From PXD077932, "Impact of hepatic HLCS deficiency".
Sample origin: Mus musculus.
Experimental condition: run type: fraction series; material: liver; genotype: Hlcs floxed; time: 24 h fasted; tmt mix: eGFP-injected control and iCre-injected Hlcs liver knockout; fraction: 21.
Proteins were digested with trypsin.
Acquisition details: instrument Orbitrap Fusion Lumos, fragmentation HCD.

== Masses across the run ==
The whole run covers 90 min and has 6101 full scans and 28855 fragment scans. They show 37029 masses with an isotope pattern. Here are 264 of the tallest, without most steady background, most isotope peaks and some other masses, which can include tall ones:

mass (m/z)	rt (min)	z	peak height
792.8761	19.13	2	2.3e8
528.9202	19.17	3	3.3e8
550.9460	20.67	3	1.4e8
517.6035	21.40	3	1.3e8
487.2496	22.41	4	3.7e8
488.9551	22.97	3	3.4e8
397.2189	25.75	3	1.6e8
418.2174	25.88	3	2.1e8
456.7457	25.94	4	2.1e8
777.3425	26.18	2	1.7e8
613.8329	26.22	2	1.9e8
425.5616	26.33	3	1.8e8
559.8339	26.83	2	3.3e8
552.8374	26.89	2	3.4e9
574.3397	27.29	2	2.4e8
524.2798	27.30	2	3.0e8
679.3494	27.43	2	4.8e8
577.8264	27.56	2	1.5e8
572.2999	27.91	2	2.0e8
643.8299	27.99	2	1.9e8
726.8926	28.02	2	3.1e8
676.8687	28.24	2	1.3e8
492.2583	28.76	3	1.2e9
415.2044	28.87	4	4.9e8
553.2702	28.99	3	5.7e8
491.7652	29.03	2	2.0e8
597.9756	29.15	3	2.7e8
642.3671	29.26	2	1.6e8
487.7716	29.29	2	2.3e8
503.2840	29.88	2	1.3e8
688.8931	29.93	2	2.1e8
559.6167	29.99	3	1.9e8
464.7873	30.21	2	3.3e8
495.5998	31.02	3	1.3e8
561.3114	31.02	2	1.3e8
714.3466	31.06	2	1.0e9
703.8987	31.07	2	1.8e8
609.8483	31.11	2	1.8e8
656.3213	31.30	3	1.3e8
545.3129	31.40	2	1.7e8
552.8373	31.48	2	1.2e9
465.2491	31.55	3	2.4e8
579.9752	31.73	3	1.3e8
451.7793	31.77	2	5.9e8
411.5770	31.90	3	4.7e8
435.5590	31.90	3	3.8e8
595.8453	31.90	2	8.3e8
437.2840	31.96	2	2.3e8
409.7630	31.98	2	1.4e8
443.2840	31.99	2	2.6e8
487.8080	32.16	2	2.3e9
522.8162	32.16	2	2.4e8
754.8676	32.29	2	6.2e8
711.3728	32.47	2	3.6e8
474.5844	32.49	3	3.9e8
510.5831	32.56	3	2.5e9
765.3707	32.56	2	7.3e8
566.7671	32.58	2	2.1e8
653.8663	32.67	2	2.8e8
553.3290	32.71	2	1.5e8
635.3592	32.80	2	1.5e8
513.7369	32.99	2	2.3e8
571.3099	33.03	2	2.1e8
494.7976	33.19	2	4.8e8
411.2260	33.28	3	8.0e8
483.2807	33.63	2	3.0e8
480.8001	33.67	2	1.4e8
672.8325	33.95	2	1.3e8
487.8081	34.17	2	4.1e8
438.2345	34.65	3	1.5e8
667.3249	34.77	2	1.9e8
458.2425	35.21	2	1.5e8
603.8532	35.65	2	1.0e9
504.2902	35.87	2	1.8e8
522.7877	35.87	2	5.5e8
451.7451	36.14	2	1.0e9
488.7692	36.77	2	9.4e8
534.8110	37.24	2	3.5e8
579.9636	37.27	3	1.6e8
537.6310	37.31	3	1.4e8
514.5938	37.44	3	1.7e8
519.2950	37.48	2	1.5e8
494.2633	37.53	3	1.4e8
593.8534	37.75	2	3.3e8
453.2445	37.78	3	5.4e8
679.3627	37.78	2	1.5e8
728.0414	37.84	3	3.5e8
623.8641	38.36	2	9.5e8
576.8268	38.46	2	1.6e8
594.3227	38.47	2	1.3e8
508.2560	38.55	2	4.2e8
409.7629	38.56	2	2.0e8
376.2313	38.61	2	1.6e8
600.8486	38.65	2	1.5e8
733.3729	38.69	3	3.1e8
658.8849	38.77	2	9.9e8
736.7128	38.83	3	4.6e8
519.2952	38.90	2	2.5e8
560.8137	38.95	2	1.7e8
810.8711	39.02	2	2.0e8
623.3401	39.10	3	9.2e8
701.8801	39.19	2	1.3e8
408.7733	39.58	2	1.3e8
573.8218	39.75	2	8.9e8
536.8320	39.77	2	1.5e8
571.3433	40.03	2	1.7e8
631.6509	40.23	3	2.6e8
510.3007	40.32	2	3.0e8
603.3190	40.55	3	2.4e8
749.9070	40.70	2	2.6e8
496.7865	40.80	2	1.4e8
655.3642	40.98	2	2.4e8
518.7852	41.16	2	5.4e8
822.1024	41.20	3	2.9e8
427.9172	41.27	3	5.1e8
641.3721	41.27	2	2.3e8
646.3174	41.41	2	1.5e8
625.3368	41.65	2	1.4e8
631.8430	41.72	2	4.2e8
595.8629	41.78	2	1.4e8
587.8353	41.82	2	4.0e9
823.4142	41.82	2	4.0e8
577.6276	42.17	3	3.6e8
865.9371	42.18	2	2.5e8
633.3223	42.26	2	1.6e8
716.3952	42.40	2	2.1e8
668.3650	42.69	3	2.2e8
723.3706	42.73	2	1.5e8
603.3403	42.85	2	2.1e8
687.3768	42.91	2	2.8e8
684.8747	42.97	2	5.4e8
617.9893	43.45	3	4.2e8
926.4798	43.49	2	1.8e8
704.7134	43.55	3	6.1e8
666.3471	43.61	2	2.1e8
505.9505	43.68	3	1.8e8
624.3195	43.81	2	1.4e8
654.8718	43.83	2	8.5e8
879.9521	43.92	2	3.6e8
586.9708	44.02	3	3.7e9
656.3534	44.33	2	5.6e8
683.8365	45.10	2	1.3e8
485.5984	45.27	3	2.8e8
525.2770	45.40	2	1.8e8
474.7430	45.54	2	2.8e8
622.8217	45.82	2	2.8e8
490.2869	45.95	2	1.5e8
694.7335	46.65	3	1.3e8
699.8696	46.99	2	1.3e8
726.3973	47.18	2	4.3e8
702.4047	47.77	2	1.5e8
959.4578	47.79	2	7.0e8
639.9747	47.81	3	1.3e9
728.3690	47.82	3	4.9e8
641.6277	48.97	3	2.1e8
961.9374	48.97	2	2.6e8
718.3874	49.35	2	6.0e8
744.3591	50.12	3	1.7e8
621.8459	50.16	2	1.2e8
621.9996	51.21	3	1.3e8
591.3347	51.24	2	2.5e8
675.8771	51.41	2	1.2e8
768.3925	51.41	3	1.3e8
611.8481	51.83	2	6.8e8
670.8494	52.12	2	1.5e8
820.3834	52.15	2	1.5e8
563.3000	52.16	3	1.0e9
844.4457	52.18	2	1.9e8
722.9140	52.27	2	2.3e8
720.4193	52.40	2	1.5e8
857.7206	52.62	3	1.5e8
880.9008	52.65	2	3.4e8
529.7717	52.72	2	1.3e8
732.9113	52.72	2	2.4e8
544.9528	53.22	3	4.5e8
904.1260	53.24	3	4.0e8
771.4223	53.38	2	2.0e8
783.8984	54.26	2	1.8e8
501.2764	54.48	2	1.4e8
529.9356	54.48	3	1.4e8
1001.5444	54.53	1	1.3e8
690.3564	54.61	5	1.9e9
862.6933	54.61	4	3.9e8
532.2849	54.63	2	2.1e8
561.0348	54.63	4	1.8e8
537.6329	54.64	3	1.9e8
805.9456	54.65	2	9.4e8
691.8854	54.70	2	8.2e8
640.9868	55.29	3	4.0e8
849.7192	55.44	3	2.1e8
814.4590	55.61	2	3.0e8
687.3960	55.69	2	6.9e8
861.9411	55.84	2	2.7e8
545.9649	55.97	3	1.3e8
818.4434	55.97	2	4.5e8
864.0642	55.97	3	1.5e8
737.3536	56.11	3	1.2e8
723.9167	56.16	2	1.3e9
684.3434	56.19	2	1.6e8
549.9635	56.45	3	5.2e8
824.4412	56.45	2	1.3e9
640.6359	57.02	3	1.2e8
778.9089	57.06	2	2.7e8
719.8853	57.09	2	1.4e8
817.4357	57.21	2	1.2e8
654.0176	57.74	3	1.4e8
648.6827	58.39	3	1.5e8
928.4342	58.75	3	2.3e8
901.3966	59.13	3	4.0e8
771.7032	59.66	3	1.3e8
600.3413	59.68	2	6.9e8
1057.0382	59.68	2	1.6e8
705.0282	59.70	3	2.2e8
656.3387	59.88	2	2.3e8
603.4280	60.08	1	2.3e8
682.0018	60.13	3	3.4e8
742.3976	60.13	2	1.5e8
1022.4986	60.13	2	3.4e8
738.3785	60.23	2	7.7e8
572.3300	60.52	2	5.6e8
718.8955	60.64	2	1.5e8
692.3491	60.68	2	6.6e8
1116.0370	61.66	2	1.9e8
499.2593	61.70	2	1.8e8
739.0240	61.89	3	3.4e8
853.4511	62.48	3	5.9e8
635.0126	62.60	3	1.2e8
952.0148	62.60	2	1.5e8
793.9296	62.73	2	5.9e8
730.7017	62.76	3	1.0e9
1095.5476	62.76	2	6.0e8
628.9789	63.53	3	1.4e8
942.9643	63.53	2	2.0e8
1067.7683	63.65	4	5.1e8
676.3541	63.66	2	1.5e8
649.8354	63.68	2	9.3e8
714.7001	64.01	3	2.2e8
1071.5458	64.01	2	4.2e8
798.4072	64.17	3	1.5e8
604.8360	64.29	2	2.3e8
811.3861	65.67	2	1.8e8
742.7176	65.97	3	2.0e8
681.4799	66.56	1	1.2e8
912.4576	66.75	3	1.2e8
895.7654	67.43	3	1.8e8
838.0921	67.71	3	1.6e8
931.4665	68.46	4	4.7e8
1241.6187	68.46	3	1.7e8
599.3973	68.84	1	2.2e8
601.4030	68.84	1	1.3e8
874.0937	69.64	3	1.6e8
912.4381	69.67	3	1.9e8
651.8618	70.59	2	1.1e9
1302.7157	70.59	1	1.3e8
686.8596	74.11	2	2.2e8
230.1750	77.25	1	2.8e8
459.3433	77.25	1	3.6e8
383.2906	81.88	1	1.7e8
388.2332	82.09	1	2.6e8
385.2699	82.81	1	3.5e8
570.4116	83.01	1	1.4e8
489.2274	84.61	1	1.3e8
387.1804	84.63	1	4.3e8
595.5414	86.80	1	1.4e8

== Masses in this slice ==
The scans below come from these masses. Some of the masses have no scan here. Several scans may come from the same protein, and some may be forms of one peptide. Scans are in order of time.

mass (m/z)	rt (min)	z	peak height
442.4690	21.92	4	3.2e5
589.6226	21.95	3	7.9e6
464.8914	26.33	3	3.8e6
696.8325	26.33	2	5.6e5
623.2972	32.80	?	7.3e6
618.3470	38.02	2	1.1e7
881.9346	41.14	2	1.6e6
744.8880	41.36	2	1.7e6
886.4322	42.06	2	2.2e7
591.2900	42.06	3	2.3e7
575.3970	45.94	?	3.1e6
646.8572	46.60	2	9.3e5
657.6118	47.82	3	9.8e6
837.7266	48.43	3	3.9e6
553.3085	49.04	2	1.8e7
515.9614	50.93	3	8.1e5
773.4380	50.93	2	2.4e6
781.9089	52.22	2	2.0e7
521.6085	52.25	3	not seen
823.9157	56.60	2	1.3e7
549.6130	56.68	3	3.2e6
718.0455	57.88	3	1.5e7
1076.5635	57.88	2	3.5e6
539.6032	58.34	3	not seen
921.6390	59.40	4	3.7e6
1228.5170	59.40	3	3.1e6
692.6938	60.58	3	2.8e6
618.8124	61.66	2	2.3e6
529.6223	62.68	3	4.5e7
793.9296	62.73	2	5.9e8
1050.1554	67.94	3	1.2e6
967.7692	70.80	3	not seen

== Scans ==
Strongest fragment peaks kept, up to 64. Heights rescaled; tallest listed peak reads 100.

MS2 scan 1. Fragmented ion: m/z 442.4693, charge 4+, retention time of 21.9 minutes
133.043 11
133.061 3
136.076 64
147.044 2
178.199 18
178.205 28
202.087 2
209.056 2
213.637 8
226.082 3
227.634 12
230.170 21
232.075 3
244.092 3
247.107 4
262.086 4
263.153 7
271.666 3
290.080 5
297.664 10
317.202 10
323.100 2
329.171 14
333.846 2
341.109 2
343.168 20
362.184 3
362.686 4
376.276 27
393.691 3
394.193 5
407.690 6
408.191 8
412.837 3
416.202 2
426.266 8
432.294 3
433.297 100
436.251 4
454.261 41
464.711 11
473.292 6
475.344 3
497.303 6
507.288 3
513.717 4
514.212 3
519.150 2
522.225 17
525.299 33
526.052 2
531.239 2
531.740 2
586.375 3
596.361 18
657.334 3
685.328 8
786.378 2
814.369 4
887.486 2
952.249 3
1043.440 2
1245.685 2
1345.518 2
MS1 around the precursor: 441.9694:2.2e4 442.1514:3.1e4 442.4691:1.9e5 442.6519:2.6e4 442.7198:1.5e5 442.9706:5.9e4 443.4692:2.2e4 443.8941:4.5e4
Best candidate: [TMT6plex]-SHAC[Carbamidomethyl]ENDQYGK[TMT6plex] - near certain, 99%
From: Prolow-density lipoprotein receptor-related protein 1 (Lrp1, Q91ZX7)
Peak labels: 376.28 (y1+), 433.30 (y2+), 596.36 (y3+), 317.20 (b1+), 454.26 (b2+), 227.63 (b2++), 525.30 (b3+), 263.15 (b3++), 685.33 (b4+), 343.17 (b4++), 814.37 (b5+), 407.69 (b5++), 464.71 (b6++), 1043.44 (b7+), 522.23 (b7++), 436.25 (b2-H2O+), 507.29 (b3-H2O+), 426.27 (a2+), 497.30 (a3+), 657.33 (a4+), 786.38 (a5+), 226.08 (internal EN-H2O), 232.08 (internal AC[Carbamidomethyl]), 244.09 (internal EN), 262.09 (internal C[Carbamidomethyl]E-CO), 290.08 (internal C[Carbamidomethyl]E), 519.15 (internal C[Carbamidomethyl]END), 133.04 (Imm-C(cam)), 136.08 (Imm-Y), 230.17 (whole tag)

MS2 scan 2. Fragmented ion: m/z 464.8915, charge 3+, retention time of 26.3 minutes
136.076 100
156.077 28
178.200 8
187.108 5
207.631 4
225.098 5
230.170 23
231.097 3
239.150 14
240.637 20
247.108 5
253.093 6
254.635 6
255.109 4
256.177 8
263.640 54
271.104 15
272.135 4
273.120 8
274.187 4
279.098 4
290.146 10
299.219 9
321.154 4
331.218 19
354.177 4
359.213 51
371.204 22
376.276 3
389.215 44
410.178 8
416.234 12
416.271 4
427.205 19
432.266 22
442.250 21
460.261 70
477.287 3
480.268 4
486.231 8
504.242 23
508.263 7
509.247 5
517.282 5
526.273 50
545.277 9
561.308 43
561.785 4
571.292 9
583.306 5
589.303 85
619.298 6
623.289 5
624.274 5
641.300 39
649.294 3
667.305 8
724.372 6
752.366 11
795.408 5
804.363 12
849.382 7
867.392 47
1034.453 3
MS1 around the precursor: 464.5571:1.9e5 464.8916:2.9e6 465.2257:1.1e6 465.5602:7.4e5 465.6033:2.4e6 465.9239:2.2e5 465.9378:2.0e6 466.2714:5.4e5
Best candidate: [TMT6plex]-ETEYDVRDH - near certain, 99%
From: Arginase-1 (Arg1, Q61176)
Peak labels: 156.08 (y1+), 271.10 (y2+), 427.21 (y3+), 526.27 (y4+), 263.64 (y4++), 641.30 (y5+), 321.15 (y5++), 804.36 (y6+), 1034.45 (y8+), 359.21 (b1+), 460.26 (b2+), 589.30 (b3+), 752.37 (b4+), 867.39 (b5+), 561.79 (b7++), 619.30 (b8++), 253.09 (y2-H2O+), 410.18 (y3-NH3+), 508.26 (y4-H2O+), 509.25 (y4-NH3+), 254.64 (y4-H2O++), 623.29 (y5-H2O+), 624.27 (y5-NH3+), 442.25 (b2-H2O+), 571.29 (b3-H2O+), 849.38 (b5-H2O+), 331.22 (a1+), 432.27 (a2+), 561.31 (a3+), 724.37 (a4+), 231.10 (internal TE), 256.18 (internal VR), 272.14 (internal RD), 279.10 (internal YD), 371.20 (internal DVR), 486.23 (internal DVRD), 136.08 (Imm-Y), 230.17 (whole tag)

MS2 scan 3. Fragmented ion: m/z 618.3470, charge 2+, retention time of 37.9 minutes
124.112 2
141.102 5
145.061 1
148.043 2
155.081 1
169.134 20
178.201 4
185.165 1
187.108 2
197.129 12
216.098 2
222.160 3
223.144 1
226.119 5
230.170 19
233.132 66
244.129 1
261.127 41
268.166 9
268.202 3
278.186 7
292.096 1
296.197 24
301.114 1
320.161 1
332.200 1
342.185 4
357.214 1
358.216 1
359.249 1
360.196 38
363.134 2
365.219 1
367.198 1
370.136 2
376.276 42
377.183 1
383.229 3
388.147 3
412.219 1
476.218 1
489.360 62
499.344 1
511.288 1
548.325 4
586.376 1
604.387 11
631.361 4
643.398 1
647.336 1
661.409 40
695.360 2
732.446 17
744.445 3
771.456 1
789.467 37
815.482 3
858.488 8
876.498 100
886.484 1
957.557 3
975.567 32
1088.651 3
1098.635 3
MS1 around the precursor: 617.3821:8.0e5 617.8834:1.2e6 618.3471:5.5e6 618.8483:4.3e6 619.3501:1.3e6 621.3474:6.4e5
Best candidate: ATALAIM[Oxidation]GDK[TMT6plex] - toss-up, 40%
From: Prolow-density lipoprotein receptor-related protein 1 (Lrp1, Q91ZX7), if the peptide is right
Peak labels: 376.28 (y1+), 548.33 (y3+), 695.36 (y4+), 244.13 (b3+), 357.21 (b4+), 359.25 (y1-NH3+), 631.36 (y4-CH4SO+), 744.45 (y5-CH4SO+), 815.48 (y6-CH4SO+), 155.08 (b2-H2O+), 226.12 (b3-H2O+), 230.17 (whole tag)

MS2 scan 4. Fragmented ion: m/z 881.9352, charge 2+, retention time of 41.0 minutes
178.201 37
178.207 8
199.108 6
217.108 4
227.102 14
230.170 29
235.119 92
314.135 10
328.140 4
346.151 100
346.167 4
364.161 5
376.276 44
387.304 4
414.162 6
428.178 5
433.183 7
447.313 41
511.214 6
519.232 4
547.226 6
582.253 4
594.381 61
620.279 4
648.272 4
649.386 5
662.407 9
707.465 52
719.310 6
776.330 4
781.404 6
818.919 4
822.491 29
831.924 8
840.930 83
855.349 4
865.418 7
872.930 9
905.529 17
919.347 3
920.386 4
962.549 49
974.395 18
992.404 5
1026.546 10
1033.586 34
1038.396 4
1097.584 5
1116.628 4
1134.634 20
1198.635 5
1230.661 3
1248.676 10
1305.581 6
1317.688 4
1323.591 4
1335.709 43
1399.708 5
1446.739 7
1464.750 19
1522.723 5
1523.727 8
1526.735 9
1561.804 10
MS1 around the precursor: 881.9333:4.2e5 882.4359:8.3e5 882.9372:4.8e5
Best candidate: HPESNTAGM[Oxidation]DIFAK[TMT6plex] - near certain, 99%
From: Chloride intracellular channel protein 4 (Clic4, Q9QYB1)
Peak labels: 376.28 (y1+), 447.31 (y2+), 594.38 (y3+), 707.47 (y4+), 822.49 (y5+), 1026.55 (y7+), 1097.58 (y8+), 1198.64 (y9+), 1399.71 (y11+), 235.12 (b2+), 364.16 (b3+), 905.53 (y6-CH4SO+), 962.55 (y7-CH4SO+), 1033.59 (y8-CH4SO+), 1134.63 (y9-CH4SO+), 1248.68 (y10-CH4SO+), 1335.71 (y11-CH4SO+), 1464.75 (y12-CH4SO+), 1561.80 (y13-CH4SO+), 217.11 (b2-H2O+), 346.15 (b3-H2O+), 433.18 (b4-H2O+), 547.23 (b5-H2O+), 648.27 (b6-H2O+), 719.31 (b7-H2O+), 776.33 (b8-H2O+), 992.40 (b10-CH4SO+), 1038.40 (b10-H2O+), 1323.59 (b13-CH4SO+), 872.93 (prec-H2O++), 199.11 (internal PE-CO), 227.10 (internal PE), 314.14 (internal PES), 428.18 (internal PESN), 230.17 (whole tag)

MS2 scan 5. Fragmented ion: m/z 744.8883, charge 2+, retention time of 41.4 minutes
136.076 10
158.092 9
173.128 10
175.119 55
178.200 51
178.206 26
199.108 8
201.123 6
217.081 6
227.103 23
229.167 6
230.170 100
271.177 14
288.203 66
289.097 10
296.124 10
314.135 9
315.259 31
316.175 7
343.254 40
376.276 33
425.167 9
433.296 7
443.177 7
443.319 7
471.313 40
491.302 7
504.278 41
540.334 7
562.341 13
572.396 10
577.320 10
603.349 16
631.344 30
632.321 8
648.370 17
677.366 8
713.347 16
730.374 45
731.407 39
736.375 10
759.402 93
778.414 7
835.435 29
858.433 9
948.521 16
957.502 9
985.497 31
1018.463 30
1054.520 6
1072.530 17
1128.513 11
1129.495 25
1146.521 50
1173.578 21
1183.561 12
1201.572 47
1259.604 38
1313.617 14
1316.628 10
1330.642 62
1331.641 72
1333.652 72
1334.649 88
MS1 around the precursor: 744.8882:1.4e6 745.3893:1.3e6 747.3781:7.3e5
Best candidate: [TMT6plex]-LQC[Carbamidomethyl]QPESELR - near certain, 99%
From: 2-oxo-4-hydroxy-4-carboxy-5-ureidoimidazoline decarboxylase (Urad, Q283N4)
Peak labels: 175.12 (y1+), 288.20 (y2+), 504.28 (y4+), 730.37 (y6+), 858.43 (y7+), 1018.46 (y8+), 1146.52 (y9+), 343.25 (b1+), 471.31 (b2+), 631.34 (b3+), 759.40 (b4+), 985.50 (b6+), 1072.53 (b7+), 1201.57 (b8+), 158.09 (y1-NH3+), 271.18 (y2-NH3+), 713.35 (y6-NH3+), 1128.51 (y9-H2O+), 1129.50 (y9-NH3+), 1054.52 (b7-H2O+), 1183.56 (b8-H2O+), 315.26 (a1+), 443.32 (a2+), 603.35 (a3+), 731.41 (a4+), 957.50 (a6+), 1173.58 (a8+), 736.38 (prec-NH3++), 199.11 (internal PE-CO), 217.08 (internal ES), 227.10 (internal PE), 289.10 (internal QC[Carbamidomethyl]), 296.12 (internal PES-H2O), 314.14 (internal PES), 443.18 (internal PESE), 230.17 (whole tag)

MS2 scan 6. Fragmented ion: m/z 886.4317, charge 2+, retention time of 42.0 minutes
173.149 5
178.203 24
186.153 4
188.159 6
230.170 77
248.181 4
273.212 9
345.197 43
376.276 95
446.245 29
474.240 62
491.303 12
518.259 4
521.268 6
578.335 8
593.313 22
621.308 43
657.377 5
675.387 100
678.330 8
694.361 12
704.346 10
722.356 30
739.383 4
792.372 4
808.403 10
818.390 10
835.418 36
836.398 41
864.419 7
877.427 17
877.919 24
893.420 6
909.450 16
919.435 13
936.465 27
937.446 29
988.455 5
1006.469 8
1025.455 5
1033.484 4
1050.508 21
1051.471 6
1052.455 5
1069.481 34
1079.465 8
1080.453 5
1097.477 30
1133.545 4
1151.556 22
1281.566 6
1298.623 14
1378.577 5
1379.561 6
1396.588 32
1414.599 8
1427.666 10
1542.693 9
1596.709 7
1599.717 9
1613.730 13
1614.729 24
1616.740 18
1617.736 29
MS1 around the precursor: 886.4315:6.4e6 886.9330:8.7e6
Best candidate: [TMT6plex]-DEFTNTC[Carbamidomethyl]PSDK[TMT6plex] - near certain, 99%
From: Chloride intracellular channel protein 4 (Clic4, Q9QYB1)
Peak labels: 376.28 (y1+), 491.30 (y2+), 578.34 (y3+), 675.39 (y4+), 835.42 (y5+), 936.47 (y6+), 1050.51 (y7+), 1151.56 (y8+), 1298.62 (y9+), 1427.67 (y10+), 345.20 (b1+), 474.24 (b2+), 621.31 (b3+), 722.36 (b4+), 836.40 (b5+), 937.45 (b6+), 1097.48 (b7+), 1281.57 (b9+), 1396.59 (b10+), 657.38 (y4-H2O+), 1033.48 (y7-NH3+), 1133.55 (y8-H2O+), 704.35 (b4-H2O+), 818.39 (b5-H2O+), 919.44 (b6-H2O+), 1079.47 (b7-H2O+), 1080.45 (b7-NH3+), 1378.58 (b10-H2O+), 1379.56 (b10-NH3+), 446.25 (a2+), 593.31 (a3+), 694.36 (a4+), 808.40 (a5+), 909.45 (a6+), 1069.48 (a7+), 877.43 (prec-H2O++), 877.92 (prec-NH3++), 230.17 (whole tag)

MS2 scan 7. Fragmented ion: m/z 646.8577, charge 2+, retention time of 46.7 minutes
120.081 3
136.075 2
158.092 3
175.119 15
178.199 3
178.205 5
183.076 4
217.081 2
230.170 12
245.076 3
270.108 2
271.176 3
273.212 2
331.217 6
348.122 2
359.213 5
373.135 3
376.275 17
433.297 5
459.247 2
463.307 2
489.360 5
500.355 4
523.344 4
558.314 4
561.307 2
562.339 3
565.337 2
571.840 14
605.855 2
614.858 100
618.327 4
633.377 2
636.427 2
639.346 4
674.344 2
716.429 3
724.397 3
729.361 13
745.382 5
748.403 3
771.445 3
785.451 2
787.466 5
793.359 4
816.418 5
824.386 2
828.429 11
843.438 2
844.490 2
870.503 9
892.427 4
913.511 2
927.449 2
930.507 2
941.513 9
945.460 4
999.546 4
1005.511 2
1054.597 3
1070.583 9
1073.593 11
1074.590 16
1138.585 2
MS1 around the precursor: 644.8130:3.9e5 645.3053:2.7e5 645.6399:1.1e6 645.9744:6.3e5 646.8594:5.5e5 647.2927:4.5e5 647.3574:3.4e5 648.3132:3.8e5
Best candidate: [TMT6plex]-EM[Oxidation]ASEVLLR - very likely, 90%
From: DNA fragmentation factor subunit alpha (Dffa, O54786)
Peak labels: 175.12 (y1+), 500.36 (y4+), 716.43 (y6+), 787.47 (y7+), 359.21 (b1+), 793.36 (b5+), 892.43 (b6+), 1005.51 (b7+), 158.09 (y1-NH3+), 271.18 (y2-NH3+), 870.50 (y8-CH4SO+), 729.36 (b5-CH4SO+), 828.43 (b6-CH4SO+), 941.51 (b7-CH4SO+), 1054.60 (b8-CH4SO+), 331.22 (a1+), 614.86 (prec-CH4SO++), 230.17 (whole tag)

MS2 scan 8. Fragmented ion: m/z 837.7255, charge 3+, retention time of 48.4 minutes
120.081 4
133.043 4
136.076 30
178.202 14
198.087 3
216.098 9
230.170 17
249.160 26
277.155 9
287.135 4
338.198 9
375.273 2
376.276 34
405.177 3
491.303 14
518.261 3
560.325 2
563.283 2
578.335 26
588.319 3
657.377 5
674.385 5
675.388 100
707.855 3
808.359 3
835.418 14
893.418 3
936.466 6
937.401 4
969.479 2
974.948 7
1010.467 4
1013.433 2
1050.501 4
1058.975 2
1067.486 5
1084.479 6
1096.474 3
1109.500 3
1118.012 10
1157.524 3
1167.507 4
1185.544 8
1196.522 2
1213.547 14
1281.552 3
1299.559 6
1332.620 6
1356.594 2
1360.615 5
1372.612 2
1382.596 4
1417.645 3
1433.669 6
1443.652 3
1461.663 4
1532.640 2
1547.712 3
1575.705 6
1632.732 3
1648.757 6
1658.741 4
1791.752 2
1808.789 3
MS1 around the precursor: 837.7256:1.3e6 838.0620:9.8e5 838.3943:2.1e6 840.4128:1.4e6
Compared with scan 6, the neutral mass is about 739.31 Da heavier. Recurring here: that scan's y1+, y2+, y3+, y4+, y5+, y6+ and y7+. Moved by the same mass: scan 6's b2+ to 1213.55 (b10+ here), b3+ to 1360.62 (b11+ here), b4+ to 1461.66 (b12+ here), b5+ to 1575.71 (b13+ here).
Best candidate: YLTNAYSRDEFTNTC[Carbamidomethyl]PSDK[TMT6plex] - near certain, 99%
From: Chloride intracellular channel protein 4 (Clic4, Q9QYB1)
Peak labels: 376.28 (y1+), 491.30 (y2+), 578.34 (y3+), 675.39 (y4+), 338.20 (y4++), 835.42 (y5+), 936.47 (y6+), 1050.50 (y7+), 893.42 (y13++), 974.95 (y14++), 1010.47 (y15++), 1067.49 (y16++), 1118.01 (y17++), 277.16 (b2+), 563.28 (b5+), 969.48 (b8+), 1213.55 (b10+), 1360.62 (b11+), 1461.66 (b12+), 1575.71 (b13+), 560.33 (y3-H2O+), 657.38 (y4-H2O+), 1058.98 (y16-NH3++), 1109.50 (y17-NH3++), 1196.52 (b10-NH3+), 1443.65 (b12-H2O+), 1658.74 (b14-H2O+), 249.16 (a2+), 1332.62 (a11+), 1433.67 (a12+), 1547.71 (a13+), 198.09 (internal TN-H2O), 216.10 (internal TN), 287.14 (internal TNA), 120.08 (Imm-F), 133.04 (Imm-C(cam)), 136.08 (Imm-Y), 230.17 (whole tag)

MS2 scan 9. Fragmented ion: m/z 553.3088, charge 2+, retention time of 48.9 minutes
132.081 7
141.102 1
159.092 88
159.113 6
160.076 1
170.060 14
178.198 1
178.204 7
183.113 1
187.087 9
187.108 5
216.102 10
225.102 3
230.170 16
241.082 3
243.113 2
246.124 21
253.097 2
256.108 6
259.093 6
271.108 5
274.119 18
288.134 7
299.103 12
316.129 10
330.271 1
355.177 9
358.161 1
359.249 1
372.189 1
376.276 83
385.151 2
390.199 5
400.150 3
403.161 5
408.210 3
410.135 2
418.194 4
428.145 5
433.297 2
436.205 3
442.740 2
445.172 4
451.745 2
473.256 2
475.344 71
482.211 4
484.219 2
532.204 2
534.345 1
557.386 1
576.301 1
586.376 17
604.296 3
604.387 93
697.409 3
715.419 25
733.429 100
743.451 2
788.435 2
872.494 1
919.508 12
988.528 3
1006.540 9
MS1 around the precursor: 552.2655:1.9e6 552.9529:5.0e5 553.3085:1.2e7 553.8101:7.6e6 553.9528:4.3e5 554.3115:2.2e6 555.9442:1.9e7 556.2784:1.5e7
Best candidate: VSWEEVK[TMT6plex] - near certain, 99%
From: Histidine--tRNA ligase, cytoplasmic (Hars1, Q61035)
Peak labels: 376.28 (y1+), 475.34 (y2+), 604.39 (y3+), 733.43 (y4+), 919.51 (y5+), 1006.54 (y6+), 187.11 (b2+), 359.25 (y1-NH3+), 586.38 (y3-H2O+), 715.42 (y4-H2O+), 451.75 (y5-NH3++), 988.53 (y6-H2O+), 355.18 (b3-H2O+), 484.22 (b4-H2O+), 159.11 (a2+), 241.08 (internal EE-H2O), 246.12 (internal SW-CO), 256.11 (internal SW-H2O), 259.09 (internal EE), 274.12 (internal SW), 288.13 (internal WE-CO), 316.13 (internal WE), 358.16 (internal EEV), 385.15 (internal SWE-H2O), 403.16 (internal SWE), 445.17 (internal WEE), 532.20 (internal SWEE), 159.09 (Imm-W), 230.17 (whole tag)

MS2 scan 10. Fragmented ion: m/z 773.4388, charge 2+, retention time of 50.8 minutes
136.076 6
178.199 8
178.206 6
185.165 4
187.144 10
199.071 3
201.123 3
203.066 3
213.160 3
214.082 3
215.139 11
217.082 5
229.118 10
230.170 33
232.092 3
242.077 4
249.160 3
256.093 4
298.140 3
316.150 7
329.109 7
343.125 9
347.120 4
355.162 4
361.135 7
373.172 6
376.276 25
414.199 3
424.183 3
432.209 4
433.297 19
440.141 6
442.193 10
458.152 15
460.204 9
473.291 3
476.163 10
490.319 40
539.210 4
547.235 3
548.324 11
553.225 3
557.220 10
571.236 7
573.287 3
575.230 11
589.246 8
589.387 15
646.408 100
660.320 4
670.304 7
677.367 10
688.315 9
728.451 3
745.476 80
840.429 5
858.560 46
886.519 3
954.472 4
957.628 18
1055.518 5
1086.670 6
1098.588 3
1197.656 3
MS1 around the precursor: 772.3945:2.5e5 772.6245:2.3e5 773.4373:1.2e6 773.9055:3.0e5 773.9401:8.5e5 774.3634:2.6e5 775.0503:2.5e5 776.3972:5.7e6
Best candidate: IDSGSEVIVGVNK[TMT6plex] - near certain, 99%
From: Methylmalonyl-CoA mutase, mitochondrial (Mmut, P16332)
Peak labels: 376.28 (y1+), 490.32 (y2+), 589.39 (y3+), 646.41 (y4+), 745.48 (y5+), 858.56 (y6+), 957.63 (y7+), 1086.67 (y8+), 229.12 (b2+), 316.15 (b3+), 373.17 (b4+), 460.20 (b5+), 589.25 (b6+), 688.32 (b7+), 473.29 (y2-NH3+), 728.45 (y5-NH3+), 298.14 (b3-H2O+), 355.16 (b4-H2O+), 442.19 (b5-H2O+), 571.24 (b6-H2O+), 670.30 (b7-H2O+), 201.12 (a2+), 432.21 (a5+), 660.32 (a7+), 185.17 (internal VI-CO), 199.07 (internal SE-H2O), 203.07 (internal DS), 213.16 (internal VI), 214.08 (internal SGS-H2O), 217.08 (internal SE), 232.09 (internal SGS), 347.12 (internal DSGS), 361.14 (internal SGSE), 230.17 (whole tag)

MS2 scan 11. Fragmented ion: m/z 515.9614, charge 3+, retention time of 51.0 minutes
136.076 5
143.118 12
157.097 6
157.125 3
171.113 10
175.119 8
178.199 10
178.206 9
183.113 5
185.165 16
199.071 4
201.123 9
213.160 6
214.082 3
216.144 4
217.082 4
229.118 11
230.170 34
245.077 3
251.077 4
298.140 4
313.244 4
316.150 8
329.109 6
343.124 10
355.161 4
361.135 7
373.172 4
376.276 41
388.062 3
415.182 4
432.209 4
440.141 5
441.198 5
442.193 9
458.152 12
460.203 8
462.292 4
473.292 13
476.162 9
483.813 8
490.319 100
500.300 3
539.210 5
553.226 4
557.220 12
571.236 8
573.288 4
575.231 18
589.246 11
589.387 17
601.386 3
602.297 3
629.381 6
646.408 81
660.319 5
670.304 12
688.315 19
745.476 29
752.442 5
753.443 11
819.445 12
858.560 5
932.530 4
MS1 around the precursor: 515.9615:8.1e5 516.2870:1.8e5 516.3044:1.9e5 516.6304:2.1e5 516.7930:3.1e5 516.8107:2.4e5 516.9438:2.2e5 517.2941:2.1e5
The same neutral mass as scan 10, in a different charge state and at about the same time. Shared peaks include scan 10's b6+, b7+, y1+, y2+, y3+, y4+, y5+ and y6+.
Best candidate: IDSGSEVIVGVNK[TMT6plex] - near certain, 99%
From: Methylmalonyl-CoA mutase, mitochondrial (Mmut, P16332)
Peak labels: 376.28 (y1+), 490.32 (y2+), 589.39 (y3+), 646.41 (y4+), 745.48 (y5+), 858.56 (y6+), 229.12 (b2+), 316.15 (b3+), 373.17 (b4+), 460.20 (b5+), 589.25 (b6+), 688.32 (b7+), 473.29 (y2-NH3+), 629.38 (y4-NH3+), 298.14 (b3-H2O+), 355.16 (b4-H2O+), 442.19 (b5-H2O+), 571.24 (b6-H2O+), 670.30 (b7-H2O+), 201.12 (a2+), 432.21 (a5+), 660.32 (a7+), 157.10 (internal VG), 185.17 (internal VI-CO), 199.07 (internal SE-H2O), 213.16 (internal VI), 217.08 (internal SE), 361.14 (internal SGSE), 230.17 (whole tag)

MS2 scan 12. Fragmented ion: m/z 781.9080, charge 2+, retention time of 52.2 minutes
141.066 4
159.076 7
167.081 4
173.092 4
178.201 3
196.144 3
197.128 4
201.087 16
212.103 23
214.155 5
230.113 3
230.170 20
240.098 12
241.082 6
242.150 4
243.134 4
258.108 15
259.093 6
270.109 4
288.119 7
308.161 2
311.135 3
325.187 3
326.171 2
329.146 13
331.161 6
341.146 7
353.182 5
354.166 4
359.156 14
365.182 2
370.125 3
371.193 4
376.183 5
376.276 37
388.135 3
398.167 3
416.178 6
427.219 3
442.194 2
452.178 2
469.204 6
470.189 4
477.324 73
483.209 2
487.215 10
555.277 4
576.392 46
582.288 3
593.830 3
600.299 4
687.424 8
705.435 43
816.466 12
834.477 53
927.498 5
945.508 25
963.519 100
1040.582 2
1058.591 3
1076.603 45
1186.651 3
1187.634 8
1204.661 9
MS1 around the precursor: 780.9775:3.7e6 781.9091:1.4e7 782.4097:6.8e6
Best candidate: ASAEQIEEEVTK[TMT6plex] - near certain, 99%
From: Histidine--tRNA ligase, cytoplasmic (Hars1, Q61035)
Peak labels: 376.28 (y1+), 477.32 (y2+), 576.39 (y3+), 705.44 (y4+), 834.48 (y5+), 963.52 (y6+), 1076.60 (y7+), 1204.66 (y8+), 159.08 (b2+), 230.11 (b3+), 359.16 (b4+), 487.22 (b5+), 600.30 (b6+), 687.42 (y4-H2O+), 816.47 (y5-H2O+), 945.51 (y6-H2O+), 1058.59 (y7-H2O+), 1186.65 (y8-H2O+), 1187.63 (y8-NH3+), 593.83 (y8-H2O++), 141.07 (b2-H2O+), 212.10 (b3-H2O+), 341.15 (b4-H2O+), 469.20 (b5-H2O+), 470.19 (b5-NH3+), 582.29 (b6-H2O+), 331.16 (a4+), 173.09 (internal AE-CO), 201.09 (internal AE), 214.16 (internal QI-CO), 240.10 (internal EQ-H2O), 241.08 (internal EE-H2O), 242.15 (internal QI), 243.13 (internal IE), 258.11 (internal EQ), 259.09 (internal EE), 270.11 (internal SAE-H2O), 288.12 (internal SAE), 311.14 (internal AEQ-H2O), 329.15 (internal AEQ), 353.18 (internal EQI-H2O), 370.13 (internal EEE-H2O), 371.19 (internal EQI), 388.14 (internal EEE), 416.18 (internal SAEQ), 230.17 (whole tag)

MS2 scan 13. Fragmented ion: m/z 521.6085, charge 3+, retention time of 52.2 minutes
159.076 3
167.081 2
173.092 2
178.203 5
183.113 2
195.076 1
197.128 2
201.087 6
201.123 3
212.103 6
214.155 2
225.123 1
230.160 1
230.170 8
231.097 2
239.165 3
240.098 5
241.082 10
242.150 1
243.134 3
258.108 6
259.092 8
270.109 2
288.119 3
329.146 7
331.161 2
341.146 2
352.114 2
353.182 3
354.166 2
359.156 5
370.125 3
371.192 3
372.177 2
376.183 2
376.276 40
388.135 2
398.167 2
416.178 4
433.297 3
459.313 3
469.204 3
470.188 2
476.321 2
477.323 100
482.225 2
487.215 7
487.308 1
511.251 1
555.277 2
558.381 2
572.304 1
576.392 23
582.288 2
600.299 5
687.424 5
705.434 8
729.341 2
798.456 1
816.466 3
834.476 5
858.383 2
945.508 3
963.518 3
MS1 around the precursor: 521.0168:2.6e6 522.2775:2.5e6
The same neutral mass as scan 12, at another charge and at about the same time. Recurring here: scan 12's b5+, b6+, y1+, y2+, y3+, y4+, y5+ and y6+.
Best candidate: ASAEQIEEEVTK[TMT6plex] - near certain, 99%
From: Histidine--tRNA ligase, cytoplasmic (Hars1, Q61035)
Peak labels: 376.28 (y1+), 477.32 (y2+), 239.17 (y2++), 576.39 (y3+), 705.43 (y4+), 834.48 (y5+), 963.52 (y6+), 159.08 (b2+), 359.16 (b4+), 487.22 (b5+), 600.30 (b6+), 729.34 (b7+), 858.38 (b8+), 459.31 (y2-H2O+), 230.16 (y2-H2O++), 558.38 (y3-H2O+), 687.42 (y4-H2O+), 816.47 (y5-H2O+), 945.51 (y6-H2O+), 212.10 (b3-H2O+), 341.15 (b4-H2O+), 469.20 (b5-H2O+), 470.19 (b5-NH3+), 582.29 (b6-H2O+), 331.16 (a4+), 572.30 (a6+), 173.09 (internal AE-CO), 183.11 (internal VT-H2O), 201.09 (internal AE), 201.12 (internal VT), 214.16 (internal QI-CO), 225.12 (internal IE-H2O), 231.10 (internal EE-CO), 240.10 (internal EQ-H2O), 241.08 (internal EE-H2O), 242.15 (internal QI), 243.13 (internal IE), 258.11 (internal EQ), 259.09 (internal EE), 270.11 (internal SAE-H2O), 288.12 (internal SAE), 329.15 (internal AEQ), 353.18 (internal EQI-H2O), 354.17 (internal IEE-H2O), 370.13 (internal EEE-H2O), 371.19 (internal EQI), 372.18 (internal IEE), 388.14 (internal EEE), 416.18 (internal SAEQ), 230.17 (whole tag)

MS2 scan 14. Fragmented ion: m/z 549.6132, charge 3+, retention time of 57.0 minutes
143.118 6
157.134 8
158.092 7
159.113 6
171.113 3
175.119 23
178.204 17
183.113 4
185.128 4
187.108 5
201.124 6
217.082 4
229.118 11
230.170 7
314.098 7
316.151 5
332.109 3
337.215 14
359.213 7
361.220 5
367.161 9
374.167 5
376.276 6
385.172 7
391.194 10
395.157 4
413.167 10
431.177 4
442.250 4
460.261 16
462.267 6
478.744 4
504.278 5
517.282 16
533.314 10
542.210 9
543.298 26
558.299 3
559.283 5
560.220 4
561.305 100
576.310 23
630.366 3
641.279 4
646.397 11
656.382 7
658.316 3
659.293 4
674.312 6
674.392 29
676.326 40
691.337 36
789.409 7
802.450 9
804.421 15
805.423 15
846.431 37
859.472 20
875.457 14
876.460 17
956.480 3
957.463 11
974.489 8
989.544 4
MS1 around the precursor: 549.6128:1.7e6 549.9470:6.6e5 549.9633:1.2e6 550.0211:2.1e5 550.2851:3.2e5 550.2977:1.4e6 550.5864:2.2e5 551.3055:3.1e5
Best candidate: EDSVEVLAIDNTSVR - near certain, 99%
From: Methylmalonyl-CoA mutase, mitochondrial (Mmut, P16332)
Peak labels: 175.12 (y1+), 361.22 (y3+), 462.27 (y4+), 576.31 (y5+), 691.34 (y6+), 804.42 (y7+), 875.46 (y8+), 332.11 (b3+), 431.18 (b4+), 560.22 (b5+), 659.29 (b6+), 158.09 (y1-NH3+), 558.30 (y5-H2O+), 559.28 (y5-NH3+), 674.31 (y6-NH3+), 314.10 (b3-H2O+), 413.17 (b4-H2O+), 542.21 (b5-H2O+), 641.28 (b6-H2O+), 217.08 (a2+), 316.15 (internal SVE), 805.42 (y7+ iso1)

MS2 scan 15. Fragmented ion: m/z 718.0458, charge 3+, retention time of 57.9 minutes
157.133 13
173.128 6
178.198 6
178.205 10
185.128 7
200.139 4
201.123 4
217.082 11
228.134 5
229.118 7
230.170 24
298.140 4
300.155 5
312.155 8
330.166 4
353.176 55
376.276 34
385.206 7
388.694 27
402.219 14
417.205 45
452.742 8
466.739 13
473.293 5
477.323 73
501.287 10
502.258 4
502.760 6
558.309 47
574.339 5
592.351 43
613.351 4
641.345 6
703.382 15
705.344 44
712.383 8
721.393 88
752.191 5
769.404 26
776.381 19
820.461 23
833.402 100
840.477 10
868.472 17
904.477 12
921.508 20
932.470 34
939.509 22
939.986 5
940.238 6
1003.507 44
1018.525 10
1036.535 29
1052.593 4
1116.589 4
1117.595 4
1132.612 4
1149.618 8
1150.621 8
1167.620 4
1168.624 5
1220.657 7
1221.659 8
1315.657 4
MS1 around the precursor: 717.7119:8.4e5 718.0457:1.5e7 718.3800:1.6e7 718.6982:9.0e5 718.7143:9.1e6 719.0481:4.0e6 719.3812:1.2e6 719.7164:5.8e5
Best candidate: [TMT6plex]-GDVGM[Oxidation]AGVAIDTVEDTK[TMT6plex] - near certain, 99%
From: Methylmalonyl-CoA mutase, mitochondrial (Mmut, P16332)
Peak labels: 376.28 (y1+), 477.32 (y2+), 592.35 (y3+), 721.39 (y4+), 820.46 (y5+), 921.51 (y6+), 1036.54 (y7+), 1149.62 (y8+), 1220.66 (y9+), 402.22 (b2+), 501.29 (b3+), 558.31 (b4+), 705.34 (b5+), 776.38 (b6+), 833.40 (b7+), 932.47 (b8+), 1003.51 (b9+), 1116.59 (b10+), 574.34 (y3-H2O+), 703.38 (y4-H2O+), 904.48 (y6-NH3+), 452.74 (y6-NH3++), 1018.53 (y7-H2O+), 641.35 (b5-CH4SO+), 712.38 (b6-CH4SO+), 769.40 (b7-CH4SO+), 868.47 (b8-CH4SO+), 939.51 (b9-CH4SO+), 1052.59 (b10-CH4SO+), 1167.62 (b11-CH4SO+), 473.29 (a3+), 157.13 (internal AI-CO), 173.13 (internal TV-CO), 185.13 (internal AI), 201.12 (internal TV), 217.08 (internal DT), 228.13 (internal AGV), 229.12 (internal ID), 300.16 (internal AID), 312.16 (internal IDT-H2O), 330.17 (internal IDT), 230.17 (whole tag), 1117.60 (b10+ iso1), 1150.62 (y8+ iso1), 1168.62 (b11-CH4SO+ iso1), 1221.66 (y9+ iso1)

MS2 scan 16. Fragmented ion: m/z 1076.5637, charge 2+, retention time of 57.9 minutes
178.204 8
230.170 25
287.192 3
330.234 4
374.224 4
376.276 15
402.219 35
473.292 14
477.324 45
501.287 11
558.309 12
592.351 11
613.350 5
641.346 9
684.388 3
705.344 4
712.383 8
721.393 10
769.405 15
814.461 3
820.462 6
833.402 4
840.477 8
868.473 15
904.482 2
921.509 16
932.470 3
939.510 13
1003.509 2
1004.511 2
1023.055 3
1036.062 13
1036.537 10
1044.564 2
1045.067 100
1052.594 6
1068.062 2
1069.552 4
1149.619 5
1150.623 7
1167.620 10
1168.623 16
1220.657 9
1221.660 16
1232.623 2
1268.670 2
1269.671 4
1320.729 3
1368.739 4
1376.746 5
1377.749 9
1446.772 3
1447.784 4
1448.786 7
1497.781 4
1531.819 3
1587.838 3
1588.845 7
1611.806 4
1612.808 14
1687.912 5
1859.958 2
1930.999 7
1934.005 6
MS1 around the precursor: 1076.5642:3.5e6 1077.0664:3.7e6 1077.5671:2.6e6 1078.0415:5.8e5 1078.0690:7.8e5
The same neutral mass as scan 15, in a different charge state and at about the same time. Shared peaks include that scan's y2+, y3+, y4+, y5+, y6+, y7+, y8+ and y9+.
Best candidate: [TMT6plex]-GDVGM[Oxidation]AGVAIDTVEDTK[TMT6plex] - near certain, 99%
From: Methylmalonyl-CoA mutase, mitochondrial (Mmut, P16332)
Peak labels: 376.28 (y1+), 477.32 (y2+), 592.35 (y3+), 721.39 (y4+), 820.46 (y5+), 921.51 (y6+), 1036.54 (y7+), 1149.62 (y8+), 1220.66 (y9+), 1376.75 (y11+), 1447.78 (y12+), 287.19 (b1+), 402.22 (b2+), 501.29 (b3+), 558.31 (b4+), 705.34 (b5+), 833.40 (b7+), 932.47 (b8+), 1003.51 (b9+), 904.48 (y6-NH3+), 1587.84 (y14-CH4SO+), 641.35 (b5-CH4SO+), 712.38 (b6-CH4SO+), 769.41 (b7-CH4SO+), 868.47 (b8-CH4SO+), 939.51 (b9-CH4SO+), 1052.59 (b10-CH4SO+), 1167.62 (b11-CH4SO+), 1268.67 (b12-CH4SO+), 1611.81 (b15-CH4SO+), 374.22 (a2+), 473.29 (a3+), 1044.56 (prec-CH4SO++), 230.17 (whole tag), 1004.51 (b9+ iso1), 1150.62 (y8+ iso1)

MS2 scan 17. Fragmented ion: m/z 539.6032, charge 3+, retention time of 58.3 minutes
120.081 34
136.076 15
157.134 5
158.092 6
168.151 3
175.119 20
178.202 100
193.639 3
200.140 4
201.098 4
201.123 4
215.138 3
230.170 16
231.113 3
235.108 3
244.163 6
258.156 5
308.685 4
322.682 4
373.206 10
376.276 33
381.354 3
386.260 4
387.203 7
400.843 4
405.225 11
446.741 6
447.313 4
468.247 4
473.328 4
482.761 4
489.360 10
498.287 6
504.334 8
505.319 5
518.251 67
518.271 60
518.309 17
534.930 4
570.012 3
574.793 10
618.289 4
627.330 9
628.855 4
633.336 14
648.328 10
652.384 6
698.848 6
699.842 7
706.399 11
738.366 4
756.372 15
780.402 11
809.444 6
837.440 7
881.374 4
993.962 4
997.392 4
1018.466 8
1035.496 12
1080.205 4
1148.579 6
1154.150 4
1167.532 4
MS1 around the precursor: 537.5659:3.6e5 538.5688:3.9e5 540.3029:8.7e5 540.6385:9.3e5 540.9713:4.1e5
Best candidate: [TMT6plex]-REEEFDLFM[Oxidation]R - near certain, 99%
From: SWI/SNF-related matrix-associated actin-dependent regulator of chromatin subfamily A member 2 (Smarca2, Q6DIC0)
Peak labels: 175.12 (y1+), 193.64 (b1++), 322.68 (b3++), 387.20 (b4++), 1035.50 (b6+), 518.25 (b6++), 1148.58 (b7+), 574.79 (b7++), 648.33 (b8++), 158.09 (y1-NH3+), 258.16 (y2-CH4SO+), 405.23 (y3-CH4SO+), 518.31 (y4-CH4SO+), 633.34 (y5-CH4SO+), 780.40 (y6-CH4SO+), 1167.53 (y9-CH4SO+), 498.29 (b2-NH3+), 627.33 (b3-NH3+), 756.37 (b4-NH3+), 1018.47 (b6-NH3+), 518.27 (prec-CH4SO+++), 120.08 (Imm-F), 230.17 (whole tag)

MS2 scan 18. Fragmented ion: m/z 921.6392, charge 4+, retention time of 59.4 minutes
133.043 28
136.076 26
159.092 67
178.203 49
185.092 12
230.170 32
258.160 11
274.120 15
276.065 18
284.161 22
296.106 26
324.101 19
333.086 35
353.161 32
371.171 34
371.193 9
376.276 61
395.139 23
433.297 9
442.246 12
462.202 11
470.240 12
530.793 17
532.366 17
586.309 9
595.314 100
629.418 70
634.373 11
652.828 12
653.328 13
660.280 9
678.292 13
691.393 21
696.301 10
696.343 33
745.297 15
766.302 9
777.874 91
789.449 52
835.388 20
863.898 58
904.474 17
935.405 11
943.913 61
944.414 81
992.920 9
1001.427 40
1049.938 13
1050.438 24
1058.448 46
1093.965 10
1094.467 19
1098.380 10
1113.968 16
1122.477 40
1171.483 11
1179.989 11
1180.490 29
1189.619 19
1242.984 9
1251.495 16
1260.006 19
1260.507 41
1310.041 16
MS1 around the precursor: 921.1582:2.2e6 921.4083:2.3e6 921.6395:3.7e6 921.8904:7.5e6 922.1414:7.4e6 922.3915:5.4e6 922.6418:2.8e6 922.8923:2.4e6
Best candidate: TSLC[Carbamidomethyl]YAPSWVC[Carbamidomethyl]DGANDC[Carbamidomethyl]GDYSDERDC[Carbamidomethyl]PGVK[TMT6plex] - near certain, 99%
From: Prolow-density lipoprotein receptor-related protein 1 (Lrp1, Q91ZX7)
Peak labels: 376.28 (y1+), 532.37 (y3+), 629.42 (y4+), 789.45 (y5+), 904.47 (y6+), 530.79 (y7++), 1189.62 (y8+), 595.31 (y8++), 652.83 (y9++), 696.34 (y10++), 777.87 (y11++), 835.39 (y12++), 863.90 (y13++), 943.91 (y14++), 1001.43 (y15++), 1058.45 (y16++), 1093.97 (y17++), 1122.48 (y18++), 1179.99 (y19++), 1260.01 (y20++), 462.20 (b4+), 696.30 (b6+), 586.31 (y8-H2O++), 992.92 (y15-NH3++), 1049.94 (y16-NH3++), 1113.97 (y18-NH3++), 1171.48 (y19-NH3++), 1251.50 (y20-NH3++), 284.16 (b3-H2O+), 678.29 (b6-H2O+), 185.09 (internal PS), 274.12 (internal LC[Carbamidomethyl]), 276.07 (internal C[Carbamidomethyl]D), 296.11 (internal C[Carbamidomethyl]Y-CO), 324.10 (internal C[Carbamidomethyl]Y), 333.09 (internal C[Carbamidomethyl]DG), 353.16 (internal PSW-H2O), 371.17 (internal PSW), 395.14 (internal C[Carbamidomethyl]YA), 470.24 (internal PSWV), 745.30 (internal PSWVC[Carbamidomethyl]D), 133.04 (Imm-C(cam)), 136.08 (Imm-Y), 159.09 (Imm-W), 230.17 (whole tag), 653.33 (y9++ iso1), 944.41 (y14++ iso1), 1050.44 (y16-NH3++ iso1), 1094.47 (y17++ iso1), 1180.49 (y19++ iso1), 1260.51 (y20++ iso1)

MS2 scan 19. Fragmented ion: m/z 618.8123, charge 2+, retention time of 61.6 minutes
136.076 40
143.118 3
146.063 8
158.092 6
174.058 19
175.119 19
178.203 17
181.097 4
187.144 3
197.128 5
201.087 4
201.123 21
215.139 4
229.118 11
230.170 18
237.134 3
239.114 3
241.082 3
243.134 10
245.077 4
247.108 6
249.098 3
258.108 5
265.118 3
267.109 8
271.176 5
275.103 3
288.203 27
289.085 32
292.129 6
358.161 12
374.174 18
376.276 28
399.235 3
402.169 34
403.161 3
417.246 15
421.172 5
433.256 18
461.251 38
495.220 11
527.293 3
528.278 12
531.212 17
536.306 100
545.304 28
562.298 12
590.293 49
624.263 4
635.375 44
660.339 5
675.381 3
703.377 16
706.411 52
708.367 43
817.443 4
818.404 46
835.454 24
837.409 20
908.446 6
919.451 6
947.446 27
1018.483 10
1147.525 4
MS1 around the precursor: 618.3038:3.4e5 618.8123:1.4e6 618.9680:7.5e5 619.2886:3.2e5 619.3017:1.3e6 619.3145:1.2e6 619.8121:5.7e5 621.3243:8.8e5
Best candidate: [Acetyl]-MDLEAVC[Carbamidomethyl]K[TMT6plex] - near certain, 99%
From: Phosphoacetylglucosamine mutase (Pgm3, Q9CYR6)
Peak labels: 376.28 (y1+), 536.31 (y2+), 635.38 (y3+), 706.41 (y4+), 835.45 (y5+), 174.06 (b1+), 289.09 (b2+), 402.17 (b3+), 531.21 (b4+), 817.44 (y5-H2O+), 146.06 (a1+), 374.17 (a3+), 358.16 (internal DLE), 230.17 (whole tag)

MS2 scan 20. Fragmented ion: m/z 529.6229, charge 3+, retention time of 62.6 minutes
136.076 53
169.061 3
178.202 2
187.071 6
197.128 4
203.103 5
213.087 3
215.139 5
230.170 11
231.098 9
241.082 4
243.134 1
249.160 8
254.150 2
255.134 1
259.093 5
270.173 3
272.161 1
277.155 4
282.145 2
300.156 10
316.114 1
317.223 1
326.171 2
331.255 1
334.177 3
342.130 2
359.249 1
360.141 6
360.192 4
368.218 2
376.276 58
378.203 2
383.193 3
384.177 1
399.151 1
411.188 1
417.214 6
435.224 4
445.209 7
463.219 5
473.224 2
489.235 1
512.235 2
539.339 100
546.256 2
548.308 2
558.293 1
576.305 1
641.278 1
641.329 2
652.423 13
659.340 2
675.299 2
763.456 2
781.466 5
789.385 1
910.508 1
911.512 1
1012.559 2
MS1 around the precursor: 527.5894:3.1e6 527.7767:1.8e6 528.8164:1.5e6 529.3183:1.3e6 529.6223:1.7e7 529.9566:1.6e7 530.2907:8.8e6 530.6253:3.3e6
Best candidate: EGLYITEEIYK[TMT6plex] - near certain, 99%
From: Arginase-1 (Arg1, Q61176)
Peak labels: 376.28 (y1+), 539.34 (y2+), 270.17 (y2++), 652.42 (y3+), 781.47 (y4+), 910.51 (y5+), 187.07 (b2+), 300.16 (b3+), 463.22 (b4+), 576.31 (b5+), 359.25 (y1-NH3+), 763.46 (y4-H2O+), 169.06 (b2-H2O+), 282.15 (b3-H2O+), 445.21 (b4-H2O+), 558.29 (b5-H2O+), 659.34 (b6-H2O+), 272.16 (a3+), 435.22 (a4+), 548.31 (a5+), 197.13 (internal IT-H2O), 203.10 (internal TE-CO), 213.09 (internal TE-H2O), 215.14 (internal IT), 231.10 (internal TE), 241.08 (internal EE-H2O), 243.13 (internal EI), 249.16 (internal LY-CO), 259.09 (internal EE), 277.16 (internal LY), 334.18 (internal GLY), 342.13 (internal TEE-H2O), 360.14 (internal TEE), 360.19 (internal YIT-H2O), 378.20 (internal YIT), 473.22 (internal ITEE), 136.08 (Imm-Y), 230.17 (whole tag)

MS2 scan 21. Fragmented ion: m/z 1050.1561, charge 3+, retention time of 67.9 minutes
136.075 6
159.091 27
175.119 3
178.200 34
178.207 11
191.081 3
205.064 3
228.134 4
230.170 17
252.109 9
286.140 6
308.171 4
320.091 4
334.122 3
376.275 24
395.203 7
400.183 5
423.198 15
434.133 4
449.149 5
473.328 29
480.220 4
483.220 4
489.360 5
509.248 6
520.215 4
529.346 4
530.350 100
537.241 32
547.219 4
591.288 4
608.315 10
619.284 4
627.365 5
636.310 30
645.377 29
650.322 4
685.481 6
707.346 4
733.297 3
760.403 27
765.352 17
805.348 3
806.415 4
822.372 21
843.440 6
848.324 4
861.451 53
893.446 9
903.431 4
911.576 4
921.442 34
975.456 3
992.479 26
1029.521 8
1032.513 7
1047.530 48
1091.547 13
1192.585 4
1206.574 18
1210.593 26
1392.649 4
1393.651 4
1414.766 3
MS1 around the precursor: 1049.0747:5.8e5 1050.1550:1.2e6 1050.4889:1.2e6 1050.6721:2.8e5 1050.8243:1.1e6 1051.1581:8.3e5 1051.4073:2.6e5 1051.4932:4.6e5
Best candidate: DGIHNVEGVAVDWM[Oxidation]GDNLYWTDDGPK[TMT6plex] - near certain, 99%
From: Prolow-density lipoprotein receptor-related protein 1 (Lrp1, Q91ZX7)
Peak labels: 376.28 (y1+), 473.33 (y2+), 530.35 (y3+), 645.38 (y4+), 760.40 (y5+), 861.45 (y6+), 1047.53 (y7+), 1210.59 (y8+), 286.14 (b3+), 423.20 (b4+), 537.24 (b5+), 636.31 (b6+), 765.35 (b7+), 822.37 (b8+), 921.44 (b9+), 992.48 (b10+), 1091.55 (b11+), 1206.57 (b12+), 1392.65 (b13+), 627.37 (y4-H2O+), 843.44 (y6-H2O+), 1029.52 (y7-H2O+), 1192.59 (y8-H2O+), 520.22 (b5-NH3+), 619.28 (b6-NH3+), 805.35 (b8-NH3+), 903.43 (b9-H2O+), 975.46 (b10-NH3+), 395.20 (a4+), 509.25 (a5+), 608.32 (a6+), 893.45 (a9+), 205.06 (internal M[Oxidation]G), 228.13 (internal NL), 252.11 (internal HN), 308.17 (internal GIH), 320.09 (internal M[Oxidation]GD), 334.12 (internal WM[Oxidation]), 400.18 (internal NVEG), 434.13 (internal M[Oxidation]GDN), 449.15 (internal DWM[Oxidation]), 480.22 (internal HNVE), 136.08 (Imm-Y), 159.09 (Imm-W), 230.17 (whole tag), 1393.65 (b13+ iso1)

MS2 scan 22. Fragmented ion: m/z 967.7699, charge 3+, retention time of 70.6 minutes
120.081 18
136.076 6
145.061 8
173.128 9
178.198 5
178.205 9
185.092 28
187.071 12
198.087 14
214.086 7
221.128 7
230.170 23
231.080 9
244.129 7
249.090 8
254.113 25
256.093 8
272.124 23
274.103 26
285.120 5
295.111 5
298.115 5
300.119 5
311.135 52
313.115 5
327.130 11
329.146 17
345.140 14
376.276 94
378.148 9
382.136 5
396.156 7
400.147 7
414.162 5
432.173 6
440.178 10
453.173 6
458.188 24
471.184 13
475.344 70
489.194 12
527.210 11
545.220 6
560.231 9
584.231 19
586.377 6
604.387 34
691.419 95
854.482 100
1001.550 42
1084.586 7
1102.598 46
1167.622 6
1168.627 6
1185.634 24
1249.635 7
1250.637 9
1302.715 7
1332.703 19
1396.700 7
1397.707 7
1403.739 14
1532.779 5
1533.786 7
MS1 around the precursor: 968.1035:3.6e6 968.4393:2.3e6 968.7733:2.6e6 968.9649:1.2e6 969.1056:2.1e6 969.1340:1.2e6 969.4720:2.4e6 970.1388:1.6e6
Best candidate: [Acetyl]-AASGESGASGGGGSTEEAFM[Oxidation]TFYSEVK[TMT6plex] - near certain, 99%
From: DnaJ homolog subfamily C member 8 (Dnajc8, Q6NZB0)
Peak labels: 376.28 (y1+), 475.34 (y2+), 604.39 (y3+), 691.42 (y4+), 854.48 (y5+), 1001.55 (y6+), 1102.60 (y7+), 1249.64 (y8+), 1396.70 (y9+), 185.09 (b2+), 272.12 (b3+), 329.15 (b4+), 458.19 (b5+), 545.22 (b6+), 586.38 (y3-H2O+), 1084.59 (y7-H2O+), 1185.63 (y8-CH4SO+), 1332.70 (y9-CH4SO+), 1403.74 (y10-CH4SO+), 1532.78 (y11-CH4SO+), 254.11 (b3-H2O+), 311.14 (b4-H2O+), 440.18 (b5-H2O+), 527.21 (b6-H2O+), 584.23 (b7-H2O+), 244.13 (a3+), 145.06 (internal SG), 187.07 (internal GE), 231.08 (internal M[Oxidation]T-H2O), 249.09 (internal M[Oxidation]T), 256.09 (internal SGE-H2O), 274.10 (internal SGE), 295.11 (internal FM[Oxidation]), 345.14 (internal ASGE), 378.15 (internal FM[Oxidation]T-H2O), 396.16 (internal FM[Oxidation]T), 120.08 (Imm-F), 136.08 (Imm-Y), 230.17 (whole tag), 1250.64 (y8+ iso1), 1397.71 (y9+ iso1), 1533.79 (y11-CH4SO+ iso1)

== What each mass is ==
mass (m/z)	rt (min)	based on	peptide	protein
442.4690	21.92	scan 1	[TMT6plex]-SHAC[Carbamidomethyl]ENDQYGK[TMT6plex]	Lrp1
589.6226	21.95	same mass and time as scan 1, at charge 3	[TMT6plex]-SHAC[Carbamidomethyl]ENDQYGK[TMT6plex]	Lrp1
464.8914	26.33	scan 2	[TMT6plex]-ETEYDVRDH	Arg1
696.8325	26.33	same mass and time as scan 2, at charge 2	[TMT6plex]-ETEYDVRDH	Arg1
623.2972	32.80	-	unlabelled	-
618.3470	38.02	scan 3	ATALAIM[Oxidation]GDK[TMT6plex] (only a guess)	Lrp1, if the peptide is right
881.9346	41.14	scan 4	HPESNTAGM[Oxidation]DIFAK[TMT6plex]	Clic4
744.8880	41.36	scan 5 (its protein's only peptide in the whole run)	[TMT6plex]-LQC[Carbamidomethyl]QPESELR	Urad (rests on one peptide)
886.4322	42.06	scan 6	[TMT6plex]-DEFTNTC[Carbamidomethyl]PSDK[TMT6plex]	Clic4
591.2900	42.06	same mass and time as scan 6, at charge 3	[TMT6plex]-DEFTNTC[Carbamidomethyl]PSDK[TMT6plex]	Clic4
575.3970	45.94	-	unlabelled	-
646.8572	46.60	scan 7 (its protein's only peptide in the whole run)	[TMT6plex]-EM[Oxidation]ASEVLLR	Dffa (rests on one peptide)
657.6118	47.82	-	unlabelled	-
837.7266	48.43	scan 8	YLTNAYSRDEFTNTC[Carbamidomethyl]PSDK[TMT6plex]	Clic4
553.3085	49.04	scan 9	VSWEEVK[TMT6plex]	Hars1
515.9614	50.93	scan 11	IDSGSEVIVGVNK[TMT6plex]	Mmut
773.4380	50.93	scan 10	IDSGSEVIVGVNK[TMT6plex]	Mmut
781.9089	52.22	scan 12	ASAEQIEEEVTK[TMT6plex]	Hars1
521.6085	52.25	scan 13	ASAEQIEEEVTK[TMT6plex]	Hars1
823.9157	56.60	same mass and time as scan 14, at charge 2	EDSVEVLAIDNTSVR	Mmut
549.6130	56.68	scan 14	EDSVEVLAIDNTSVR	Mmut
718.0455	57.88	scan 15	[TMT6plex]-GDVGM[Oxidation]AGVAIDTVEDTK[TMT6plex]	Mmut
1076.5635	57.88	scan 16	[TMT6plex]-GDVGM[Oxidation]AGVAIDTVEDTK[TMT6plex]	Mmut
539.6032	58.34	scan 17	[TMT6plex]-REEEFDLFM[Oxidation]R	Smarca2
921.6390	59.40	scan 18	TSLC[Carbamidomethyl]YAPSWVC[Carbamidomethyl]DGANDC[Carbamidomethyl]GDYSDERDC[Carbamidomethyl]PGVK[TMT6plex]	Lrp1
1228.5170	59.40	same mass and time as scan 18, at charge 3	TSLC[Carbamidomethyl]YAPSWVC[Carbamidomethyl]DGANDC[Carbamidomethyl]GDYSDERDC[Carbamidomethyl]PGVK[TMT6plex]	Lrp1
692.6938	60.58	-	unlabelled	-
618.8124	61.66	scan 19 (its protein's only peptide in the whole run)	[Acetyl]-MDLEAVC[Carbamidomethyl]K[TMT6plex]	Pgm3 (rests on one peptide)
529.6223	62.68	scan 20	EGLYITEEIYK[TMT6plex]	Arg1
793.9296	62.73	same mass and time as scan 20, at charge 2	EGLYITEEIYK[TMT6plex]	Arg1
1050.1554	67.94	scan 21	DGIHNVEGVAVDWM[Oxidation]GDNLYWTDDGPK[TMT6plex]	Lrp1
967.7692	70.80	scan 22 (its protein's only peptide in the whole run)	[Acetyl]-AASGESGASGGGGSTEEAFM[Oxidation]TFYSEVK[TMT6plex]	Dnajc8 (rests on one peptide)

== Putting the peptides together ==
- Scans 1, 18 and 21: 3 peptides of Prolow-density lipoprotein receptor-related protein 1 (Lrp1, Q91ZX7). These scans cover residues 476-486, 600-625 and 2664-2693 of its 4545 residues. Scan 3 may belong here too.
- Scans 2 and 20: 2 peptides of Arginase-1 (Arg1, Q61176). These scans cover residues 42-50 and 256-266 of its 323 residues.
- Scans 4, 6 and 8: 3 peptides of Chloride intracellular channel protein 4 (Clic4, Q9QYB1). These scans cover residues 111-124 and 220-238 of its 253 residues.
- Scans 9, 12 and 13: 2 peptides of Histidine--tRNA ligase, cytoplasmic (Hars1, Q61035). These scans cover residues 26-37 and 244-250 of its 509 residues.
- Scans 10, 11, 14, 15 and 16: 3 peptides of Methylmalonyl-CoA mutase, mitochondrial (Mmut, P16332). These scans cover residues 153-169, 477-489 and 495-509 of its 748 residues.